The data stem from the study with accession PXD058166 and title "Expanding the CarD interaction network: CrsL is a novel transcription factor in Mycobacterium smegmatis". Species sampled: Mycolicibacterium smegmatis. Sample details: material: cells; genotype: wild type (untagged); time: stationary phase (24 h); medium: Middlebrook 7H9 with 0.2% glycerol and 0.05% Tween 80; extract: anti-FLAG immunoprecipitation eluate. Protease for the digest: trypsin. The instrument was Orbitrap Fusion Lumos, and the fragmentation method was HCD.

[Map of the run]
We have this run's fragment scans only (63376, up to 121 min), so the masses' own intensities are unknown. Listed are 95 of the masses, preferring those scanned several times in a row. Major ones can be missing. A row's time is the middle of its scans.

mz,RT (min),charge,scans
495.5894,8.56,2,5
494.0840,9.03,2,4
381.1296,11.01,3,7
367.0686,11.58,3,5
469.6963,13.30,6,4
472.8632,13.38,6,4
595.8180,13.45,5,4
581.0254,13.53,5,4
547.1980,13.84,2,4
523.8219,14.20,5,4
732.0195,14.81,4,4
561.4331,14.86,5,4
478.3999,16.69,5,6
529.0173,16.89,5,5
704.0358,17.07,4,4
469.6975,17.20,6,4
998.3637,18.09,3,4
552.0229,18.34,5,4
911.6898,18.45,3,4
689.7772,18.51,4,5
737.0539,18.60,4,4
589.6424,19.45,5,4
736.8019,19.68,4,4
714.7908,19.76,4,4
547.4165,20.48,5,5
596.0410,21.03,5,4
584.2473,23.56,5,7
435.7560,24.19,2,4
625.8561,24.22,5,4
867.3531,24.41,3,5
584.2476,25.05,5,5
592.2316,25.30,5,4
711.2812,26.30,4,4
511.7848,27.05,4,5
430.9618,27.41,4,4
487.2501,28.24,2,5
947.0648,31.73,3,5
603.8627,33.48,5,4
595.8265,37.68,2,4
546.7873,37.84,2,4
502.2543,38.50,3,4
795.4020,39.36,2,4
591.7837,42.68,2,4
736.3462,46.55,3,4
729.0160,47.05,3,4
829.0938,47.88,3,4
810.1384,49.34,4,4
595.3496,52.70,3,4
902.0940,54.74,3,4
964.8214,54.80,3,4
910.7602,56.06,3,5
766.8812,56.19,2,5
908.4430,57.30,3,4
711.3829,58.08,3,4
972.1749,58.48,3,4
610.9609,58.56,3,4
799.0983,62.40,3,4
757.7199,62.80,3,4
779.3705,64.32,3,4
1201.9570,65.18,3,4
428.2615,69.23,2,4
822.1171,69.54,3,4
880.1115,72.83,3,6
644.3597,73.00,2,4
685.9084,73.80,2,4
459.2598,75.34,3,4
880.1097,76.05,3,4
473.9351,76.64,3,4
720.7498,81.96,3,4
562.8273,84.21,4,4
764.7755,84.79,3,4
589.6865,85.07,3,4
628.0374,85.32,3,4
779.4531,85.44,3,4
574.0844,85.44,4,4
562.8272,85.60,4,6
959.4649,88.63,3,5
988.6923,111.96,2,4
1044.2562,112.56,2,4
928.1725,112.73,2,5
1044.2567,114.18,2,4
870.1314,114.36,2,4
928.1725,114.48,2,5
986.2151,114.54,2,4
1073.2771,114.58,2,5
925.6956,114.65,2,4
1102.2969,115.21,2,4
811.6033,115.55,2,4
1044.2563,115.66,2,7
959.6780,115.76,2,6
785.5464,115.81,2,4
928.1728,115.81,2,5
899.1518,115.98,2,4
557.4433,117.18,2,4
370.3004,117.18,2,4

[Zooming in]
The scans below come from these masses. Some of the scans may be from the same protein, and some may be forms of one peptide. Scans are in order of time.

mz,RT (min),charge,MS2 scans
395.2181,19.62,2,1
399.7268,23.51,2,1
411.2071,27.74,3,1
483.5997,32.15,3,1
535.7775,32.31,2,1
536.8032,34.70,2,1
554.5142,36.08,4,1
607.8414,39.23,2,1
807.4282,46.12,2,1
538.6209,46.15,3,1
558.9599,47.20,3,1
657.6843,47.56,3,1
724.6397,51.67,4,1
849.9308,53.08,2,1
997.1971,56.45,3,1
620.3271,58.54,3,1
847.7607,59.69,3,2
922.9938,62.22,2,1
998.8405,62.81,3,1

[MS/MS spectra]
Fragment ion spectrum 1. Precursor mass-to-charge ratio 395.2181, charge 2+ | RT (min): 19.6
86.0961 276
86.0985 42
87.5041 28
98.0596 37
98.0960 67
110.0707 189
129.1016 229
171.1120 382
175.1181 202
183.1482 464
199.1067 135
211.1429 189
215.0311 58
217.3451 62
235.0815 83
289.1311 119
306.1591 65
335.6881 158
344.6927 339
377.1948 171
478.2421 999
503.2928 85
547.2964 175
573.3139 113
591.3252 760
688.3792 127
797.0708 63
Candidate: TPLTAMR
Assignment confidence: confident
Protein: histidine kinase (MSMEG_5663, A0R408)
Fragment ions: 86.10 L/I immonium, 171.11 a2, 175.12 y1, 183.15 internal PL-CO, 199.11 b2, 211.14 internal PL, 289.13 y2-NH3, 306.16 y2, 335.69 y6-H2O^2, 344.69 y6^2, 377.19 y3, 478.24 y4, 573.31 y5-H2O, 591.33 y5, 688.38 y6

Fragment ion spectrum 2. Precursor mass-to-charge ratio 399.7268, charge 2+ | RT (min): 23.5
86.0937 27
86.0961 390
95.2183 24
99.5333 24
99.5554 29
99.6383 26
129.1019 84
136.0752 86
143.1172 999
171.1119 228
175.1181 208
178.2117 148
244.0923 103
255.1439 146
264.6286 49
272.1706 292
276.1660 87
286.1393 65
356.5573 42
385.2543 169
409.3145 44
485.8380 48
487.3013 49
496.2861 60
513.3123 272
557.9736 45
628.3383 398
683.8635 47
Candidate: GLDQIPR
Assignment confidence: fairly confident
Protein: histidine kinase (MSMEG_5663, A0R408)
Fragment ions: 86.10 L/I immonium, 143.12 a2, 171.11 b2, 175.12 y1, 244.09 internal DQ, 255.14 y2-NH3, 272.17 y2, 286.14 b3, 385.25 y3, 496.29 y4-NH3, 513.31 y4, 628.34 y5

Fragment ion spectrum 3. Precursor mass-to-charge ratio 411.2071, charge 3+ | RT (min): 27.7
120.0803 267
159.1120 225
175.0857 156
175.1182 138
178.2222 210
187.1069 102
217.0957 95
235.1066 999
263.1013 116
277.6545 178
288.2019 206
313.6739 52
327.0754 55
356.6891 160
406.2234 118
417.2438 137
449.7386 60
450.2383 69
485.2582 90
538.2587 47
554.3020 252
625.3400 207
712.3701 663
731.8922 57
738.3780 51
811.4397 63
Candidate: DFASVSAHELR
Assignment confidence: confident
Protein: histidine kinase (MSMEG_5663, A0R408)
Fragment ions: 120.08 F immonium, 159.11 internal SV-CO, 175.12 y1, 187.11 internal SV, 235.11 a2, 263.10 b2, 277.65 y4^2, 288.20 y2, 356.69 y6^2, 406.22 y7^2, 417.24 y3, 449.74 y8^2, 485.26 y9^2, 554.30 y4, 625.34 y5, 712.37 y6, 811.44 y7

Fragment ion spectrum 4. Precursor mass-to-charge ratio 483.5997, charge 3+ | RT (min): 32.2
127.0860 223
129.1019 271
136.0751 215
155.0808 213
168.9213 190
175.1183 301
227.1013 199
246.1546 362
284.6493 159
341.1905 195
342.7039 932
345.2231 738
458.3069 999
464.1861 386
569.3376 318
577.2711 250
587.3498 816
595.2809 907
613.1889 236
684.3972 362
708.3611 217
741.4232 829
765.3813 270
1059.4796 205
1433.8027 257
Candidate: ESHQLIGPELVAR
Assignment confidence: confident
Protein: Diacylglycerol O-acyltransferase (MSMEI_0283, I7G2T9)
Fragment ions: 127.09 internal GP-CO, 155.08 internal GP, 175.12 y1, 227.10 internal PE, 246.15 y2, 342.70 y6^2, 345.22 y3, 458.31 y4, 464.19 b4-H2O, 569.34 y5-H2O, 577.27 b5-H2O, 587.35 y5, 595.28 b5, 684.40 y6, 708.36 b6, 741.42 y7, 765.38 b7

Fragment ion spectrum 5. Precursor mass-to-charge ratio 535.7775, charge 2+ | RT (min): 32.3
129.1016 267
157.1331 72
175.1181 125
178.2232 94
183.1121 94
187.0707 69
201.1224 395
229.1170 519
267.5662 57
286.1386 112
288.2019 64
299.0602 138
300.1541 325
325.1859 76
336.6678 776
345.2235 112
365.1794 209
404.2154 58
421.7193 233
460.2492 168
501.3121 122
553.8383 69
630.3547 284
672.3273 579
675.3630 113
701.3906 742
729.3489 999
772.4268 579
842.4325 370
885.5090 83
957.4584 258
Candidate: IDLGPDDVAR
Assignment confidence: confident
Protein: Anthranilate phosphoribosyltransferase (trpD, A0R048)
Fragment ions: 175.12 y1, 201.12 a2, 229.12 b2, 286.14 internal DLG, 336.67 y6^2, 345.22 y3, 365.18 y7^2, 421.72 y8^2, 460.25 y4, 672.33 y6, 729.35 y7, 842.43 y8, 957.46 y9

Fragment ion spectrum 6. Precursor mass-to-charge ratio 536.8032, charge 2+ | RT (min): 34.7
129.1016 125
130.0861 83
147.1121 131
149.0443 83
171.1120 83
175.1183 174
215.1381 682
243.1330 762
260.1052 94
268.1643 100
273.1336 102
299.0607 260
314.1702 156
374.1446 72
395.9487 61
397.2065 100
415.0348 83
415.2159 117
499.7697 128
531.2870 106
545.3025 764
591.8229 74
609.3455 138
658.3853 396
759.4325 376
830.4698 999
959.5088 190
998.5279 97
Candidate: IEATLGALER
Assignment confidence: confident
Protein: histidine kinase (MSMEG_5663, A0R408)
Fragment ions: 171.11 internal LG, 175.12 y1, 215.14 a2, 243.13 b2, 314.17 b3, 397.21 b4-H2O, 415.22 b4, 545.30 y5, 658.39 y6, 759.43 y7, 830.47 y8, 959.51 y9

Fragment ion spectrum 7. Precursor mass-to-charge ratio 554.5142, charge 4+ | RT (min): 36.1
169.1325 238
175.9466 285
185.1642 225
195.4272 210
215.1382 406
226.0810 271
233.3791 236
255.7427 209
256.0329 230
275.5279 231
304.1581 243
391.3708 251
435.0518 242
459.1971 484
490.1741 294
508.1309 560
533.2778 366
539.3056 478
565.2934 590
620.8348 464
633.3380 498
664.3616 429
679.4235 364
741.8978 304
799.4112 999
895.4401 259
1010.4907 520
Candidate: ENC(cam)DVDLEYHVRPWQVR
Assignment confidence: fairly confident
Protein: Diacylglycerol O-acyltransferase (MSMEI_0283, I7G2T9)
Fragment ions: 226.08 b2-H2O, 533.28 y12^3, 539.31 y8^2, 620.83 y9^2, 741.90 y11^2, 799.41 y12^2

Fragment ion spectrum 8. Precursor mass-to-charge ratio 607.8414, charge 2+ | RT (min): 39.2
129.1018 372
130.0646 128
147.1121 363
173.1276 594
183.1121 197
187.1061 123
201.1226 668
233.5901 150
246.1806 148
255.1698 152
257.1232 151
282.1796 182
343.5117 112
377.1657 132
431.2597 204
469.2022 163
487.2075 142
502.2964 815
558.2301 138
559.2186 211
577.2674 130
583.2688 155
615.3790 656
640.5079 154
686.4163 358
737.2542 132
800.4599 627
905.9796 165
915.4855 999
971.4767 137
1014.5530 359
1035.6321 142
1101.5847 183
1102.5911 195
Candidate: LSVDNAIANAVK
Assignment confidence: confident
Protein: histidine kinase (MSMEG_5663, A0R408)
Fragment ions: 129.10 y1-H2O, 147.11 y1, 173.13 a2, 183.11 b2-H2O, 187.11 internal SV, 201.12 b2, 246.18 y2, 257.12 internal ANA, 282.18 b3-H2O, 431.26 y4, 502.30 y5, 583.27 b6-NH3, 615.38 y6, 686.42 y7, 800.46 y8, 915.49 y9, 1014.55 y10, 1101.58 y11, 1102.59 y11 isotope

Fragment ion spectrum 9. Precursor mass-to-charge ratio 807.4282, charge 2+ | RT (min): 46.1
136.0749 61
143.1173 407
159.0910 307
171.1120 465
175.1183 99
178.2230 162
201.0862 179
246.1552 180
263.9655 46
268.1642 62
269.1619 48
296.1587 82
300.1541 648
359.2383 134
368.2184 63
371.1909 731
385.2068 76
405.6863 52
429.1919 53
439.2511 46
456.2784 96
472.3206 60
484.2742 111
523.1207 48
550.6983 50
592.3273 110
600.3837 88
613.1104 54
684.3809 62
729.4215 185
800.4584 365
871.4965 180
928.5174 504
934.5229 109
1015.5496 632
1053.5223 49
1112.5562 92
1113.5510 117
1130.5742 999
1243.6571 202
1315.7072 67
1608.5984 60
Candidate: AVEAIDSGAAEQLLAR
Assignment confidence: confident
Protein: Anthranilate phosphoribosyltransferase (trpD, A0R048)
Fragment ions: 143.12 a2, 171.11 b2, 175.12 y1, 201.09 internal EA, 246.16 y2, 300.15 b3, 359.24 y3, 371.19 b4, 456.28 a5, 472.32 y4, 484.27 b5, 600.38 y5, 729.42 y6, 800.46 y7, 871.50 y8, 928.52 y9, 1015.55 y10, 1112.56 y11-H2O, 1113.55 y11-NH3, 1130.57 y11, 1243.66 y12

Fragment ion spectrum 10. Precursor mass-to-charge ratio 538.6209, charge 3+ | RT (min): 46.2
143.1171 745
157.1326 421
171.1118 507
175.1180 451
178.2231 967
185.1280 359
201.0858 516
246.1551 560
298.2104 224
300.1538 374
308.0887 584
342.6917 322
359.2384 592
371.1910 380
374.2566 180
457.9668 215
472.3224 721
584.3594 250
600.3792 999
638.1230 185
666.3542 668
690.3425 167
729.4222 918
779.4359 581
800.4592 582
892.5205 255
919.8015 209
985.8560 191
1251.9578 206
Same neutral mass as scan 9, in a different charge state and at about the same time. The peaks in common include that scan's b4, y1, y2, y3, y4, y5, y6 and y7.
Candidate: AVEAIDSGAAEQLLAR
Assignment confidence: confident
Protein: Anthranilate phosphoribosyltransferase (trpD, A0R048)
Fragment ions: 143.12 a2, 157.13 internal AI-CO, 171.11 b2, 175.12 y1, 185.13 internal AI, 201.09 internal EA, 246.16 y2, 298.21 internal LLA, 300.15 b3, 359.24 y3, 371.19 b4, 472.32 y4, 600.38 y5, 729.42 y6, 800.46 y7

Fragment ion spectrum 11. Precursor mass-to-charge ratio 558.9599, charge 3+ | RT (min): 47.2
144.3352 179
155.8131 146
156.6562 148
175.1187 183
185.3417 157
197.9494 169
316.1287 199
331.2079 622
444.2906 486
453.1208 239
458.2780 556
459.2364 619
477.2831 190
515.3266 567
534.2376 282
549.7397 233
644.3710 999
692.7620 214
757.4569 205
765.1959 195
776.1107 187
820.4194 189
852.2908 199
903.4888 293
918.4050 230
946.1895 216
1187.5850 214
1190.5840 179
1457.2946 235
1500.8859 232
Candidate: AASSLSGGADTLEALGVR
Assignment confidence: fairly confident
Protein: Anthranilate phosphoribosyltransferase (trpD, A0R048)
Fragment ions: 175.12 y1, 331.21 y3, 444.29 y4, 515.33 y5, 644.37 y6, 757.46 y7, 918.41 b11

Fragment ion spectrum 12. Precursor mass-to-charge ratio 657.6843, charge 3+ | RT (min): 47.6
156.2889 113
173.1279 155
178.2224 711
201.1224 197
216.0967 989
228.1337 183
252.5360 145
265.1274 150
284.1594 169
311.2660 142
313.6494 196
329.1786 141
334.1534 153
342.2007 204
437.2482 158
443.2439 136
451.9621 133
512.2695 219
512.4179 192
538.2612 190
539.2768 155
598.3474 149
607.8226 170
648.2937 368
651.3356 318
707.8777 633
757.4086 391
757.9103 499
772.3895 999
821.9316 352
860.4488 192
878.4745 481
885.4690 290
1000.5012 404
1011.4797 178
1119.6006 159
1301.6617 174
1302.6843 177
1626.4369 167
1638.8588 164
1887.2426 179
Candidate: TNLEVLSTLDLPDEQRK
Assignment confidence: confident
Protein: histidine kinase (MSMEG_5663, A0R408)
Fragment ions: 173.13 internal LS-CO, 201.12 internal LS, 216.10 b2, 228.13 internal NL, 329.18 b3, 342.20 internal LEV, 443.24 y7^2, 539.28 b5-H2O, 607.82 y10^2, 651.34 y11^2, 707.88 y12^2, 757.41 b7, 772.39 y6, 821.93 y14^2, 878.47 y15^2, 885.47 y7, 1000.50 y8, 1301.66 y11

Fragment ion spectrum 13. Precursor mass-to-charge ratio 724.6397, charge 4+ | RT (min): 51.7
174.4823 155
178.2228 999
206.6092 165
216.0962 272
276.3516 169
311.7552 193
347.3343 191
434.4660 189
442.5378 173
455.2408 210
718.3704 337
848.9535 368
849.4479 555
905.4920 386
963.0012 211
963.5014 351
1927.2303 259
Candidate: TNLEVLSTLDLPDEQRKEVVNDVIR
Assignment confidence: tentative
Protein: histidine kinase (MSMEG_5663, A0R408), if the peptide is right
Fragment ions: 216.10 b2, 848.95 y14^2, 849.45 y14^2 isotope, 905.49 y15^2, 963.00 y16^2, 963.50 y16^2 isotope

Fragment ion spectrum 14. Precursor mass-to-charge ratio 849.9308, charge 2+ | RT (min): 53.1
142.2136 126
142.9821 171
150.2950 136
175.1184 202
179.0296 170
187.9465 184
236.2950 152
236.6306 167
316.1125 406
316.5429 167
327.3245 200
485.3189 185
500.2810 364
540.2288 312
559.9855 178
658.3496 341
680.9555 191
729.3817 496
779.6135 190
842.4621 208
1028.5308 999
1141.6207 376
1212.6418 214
Candidate: ELDEAIGEIAGTPLDR
Assignment confidence: confident
Protein: Diacylglycerol O-acyltransferase (MSMEI_0283, I7G2T9)
Fragment ions: 175.12 y1, 316.11 internal DEA, 500.28 y4, 540.23 b5-H2O, 658.35 y6, 729.38 y7, 842.46 y8, 1028.53 y10, 1141.62 y11, 1212.64 y12

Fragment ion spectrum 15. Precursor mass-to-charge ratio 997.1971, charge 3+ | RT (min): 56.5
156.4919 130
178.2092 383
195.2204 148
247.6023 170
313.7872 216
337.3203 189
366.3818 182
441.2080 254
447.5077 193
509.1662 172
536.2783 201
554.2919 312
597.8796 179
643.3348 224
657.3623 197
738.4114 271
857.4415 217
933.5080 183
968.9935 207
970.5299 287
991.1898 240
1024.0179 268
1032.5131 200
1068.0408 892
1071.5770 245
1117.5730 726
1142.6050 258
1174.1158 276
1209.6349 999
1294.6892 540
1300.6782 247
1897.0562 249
Candidate: SGSGLGLALVAQQAELHGGTATLAESPLGGAR
Assignment confidence: fairly confident
Protein: histidine kinase (MSMEG_5663, A0R408)
Fragment ions: 441.21 b6-H2O, 554.29 b7-H2O, 643.33 b8, 657.36 y7, 738.41 b9-H2O, 857.44 y9, 970.53 y10, 991.19 parent-H2O^3, 1024.02 y21-NH3^2, 1032.51 y21^2, 1068.04 y22^2, 1071.58 y11, 1117.57 y23^2, 1142.61 y12, 1174.12 y24^2, 1209.63 y25^2, 1294.69 y27^2, 1300.68 y14

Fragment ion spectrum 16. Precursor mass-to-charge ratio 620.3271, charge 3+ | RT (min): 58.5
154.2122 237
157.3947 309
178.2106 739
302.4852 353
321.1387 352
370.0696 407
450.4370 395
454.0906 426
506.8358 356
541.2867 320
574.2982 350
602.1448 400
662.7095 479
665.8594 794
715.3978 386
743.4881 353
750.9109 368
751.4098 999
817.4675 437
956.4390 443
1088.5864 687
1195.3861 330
Candidate: GATEAVEIAEAVNGMLKR
Assignment confidence: fairly confident
Protein: histidine kinase (MSMEG_5663, A0R408)
Fragment ions: 665.86 y12^2, 715.40 y13^2, 750.91 y14^2, 817.47 y7, 1088.59 y10

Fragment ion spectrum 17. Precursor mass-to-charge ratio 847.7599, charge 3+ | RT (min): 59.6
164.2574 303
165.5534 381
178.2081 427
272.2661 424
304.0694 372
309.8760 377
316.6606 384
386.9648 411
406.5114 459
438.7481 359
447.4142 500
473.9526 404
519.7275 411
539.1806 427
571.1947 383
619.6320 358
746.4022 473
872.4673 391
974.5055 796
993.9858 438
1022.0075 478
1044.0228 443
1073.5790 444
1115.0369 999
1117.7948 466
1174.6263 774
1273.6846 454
Candidate: LAQGELSTTDDHVTVDITELLDR
Assignment confidence: fairly confident
Protein: histidine kinase (MSMEG_5663, A0R408)
Fragment ions: 746.40 y6, 974.51 y8, 1022.01 y18^2, 1073.58 y9, 1115.04 y20^2, 1174.63 y10, 1273.68 y11

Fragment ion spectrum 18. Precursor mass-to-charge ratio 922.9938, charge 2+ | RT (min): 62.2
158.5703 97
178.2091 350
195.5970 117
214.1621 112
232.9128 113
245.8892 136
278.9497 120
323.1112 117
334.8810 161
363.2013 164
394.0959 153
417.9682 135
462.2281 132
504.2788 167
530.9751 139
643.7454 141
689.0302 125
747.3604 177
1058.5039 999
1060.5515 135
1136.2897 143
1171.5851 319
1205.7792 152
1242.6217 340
Candidate: FSGVLVALPVDVADTGER
Assignment confidence: fairly confident
Protein: Diacylglycerol O-acyltransferase (MSMEI_0283, I7G2T9)
Fragment ions: 462.23 y4, 504.28 b5, 747.36 y7, 1058.50 y10, 1171.59 y11, 1242.62 y12

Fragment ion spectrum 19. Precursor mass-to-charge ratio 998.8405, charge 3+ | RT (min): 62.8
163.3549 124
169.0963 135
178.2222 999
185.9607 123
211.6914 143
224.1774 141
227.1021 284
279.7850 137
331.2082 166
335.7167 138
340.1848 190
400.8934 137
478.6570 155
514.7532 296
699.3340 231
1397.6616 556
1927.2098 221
Candidate: QTGAVTSNSTVVLPELPAGYADTYIDGVR
Assignment confidence: tentative
Protein: histidine kinase (MSMEG_5663, A0R408), if the peptide is right
Fragment ions: 331.21 y3, 340.18 internal LPE, 699.33 y13^2, 1397.66 y13

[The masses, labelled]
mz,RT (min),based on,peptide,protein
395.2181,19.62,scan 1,TPLTAMR,histidine kinase (A0R408)
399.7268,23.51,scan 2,GLDQIPR,histidine kinase (A0R408)
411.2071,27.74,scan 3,DFASVSAHELR,histidine kinase (A0R408)
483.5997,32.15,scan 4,ESHQLIGPELVAR,Diacylglycerol O-acyltransferase (I7G2T9)
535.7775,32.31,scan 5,IDLGPDDVAR,trpD
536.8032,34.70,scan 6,IEATLGALER,histidine kinase (A0R408)
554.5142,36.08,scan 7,ENC(cam)DVDLEYHVRPWQVR,Diacylglycerol O-acyltransferase (I7G2T9)
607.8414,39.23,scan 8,LSVDNAIANAVK,histidine kinase (A0R408)
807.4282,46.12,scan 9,AVEAIDSGAAEQLLAR,trpD
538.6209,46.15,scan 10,AVEAIDSGAAEQLLAR,trpD
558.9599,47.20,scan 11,AASSLSGGADTLEALGVR,trpD
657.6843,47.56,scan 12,TNLEVLSTLDLPDEQRK,histidine kinase (A0R408)
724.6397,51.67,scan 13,TNLEVLSTLDLPDEQRKEVVNDVIR (uncertain),"histidine kinase (A0R408), if the peptide is right"
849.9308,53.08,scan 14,ELDEAIGEIAGTPLDR,Diacylglycerol O-acyltransferase (I7G2T9)
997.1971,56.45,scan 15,SGSGLGLALVAQQAELHGGTATLAESPLGGAR,histidine kinase (A0R408)
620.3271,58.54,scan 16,GATEAVEIAEAVNGMLKR,histidine kinase (A0R408)
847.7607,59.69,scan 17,LAQGELSTTDDHVTVDITELLDR,histidine kinase (A0R408)
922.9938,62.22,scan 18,FSGVLVALPVDVADTGER,Diacylglycerol O-acyltransferase (I7G2T9)
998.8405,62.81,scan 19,QTGAVTSNSTVVLPELPAGYADTYIDGVR (uncertain),"histidine kinase (A0R408), if the peptide is right"

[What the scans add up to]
- Scans 1, 2, 3, 6, 8, 12, 15, 16 and 17: 9 peptides of histidine kinase (MSMEG_5663, A0R408). These scans cover residues 67-73, 199-216, 233-267, 280-312, 345-356 and 406-437 of its 446 residues. Scans 13 and 19 may belong here too.
- Scans 4, 7, 14 and 18: 4 peptides of Diacylglycerol O-acyltransferase (MSMEI_0283, I7G2T9). These scans cover residues 76-92, 99-114, 309-326 and 339-351 of its 472 residues.
- Scans 5, 9, 10 and 11: 3 peptides of Anthranilate phosphoribosyltransferase (trpD, A0R048). These scans cover residues 134-161 and 341-356 of its 364 residues.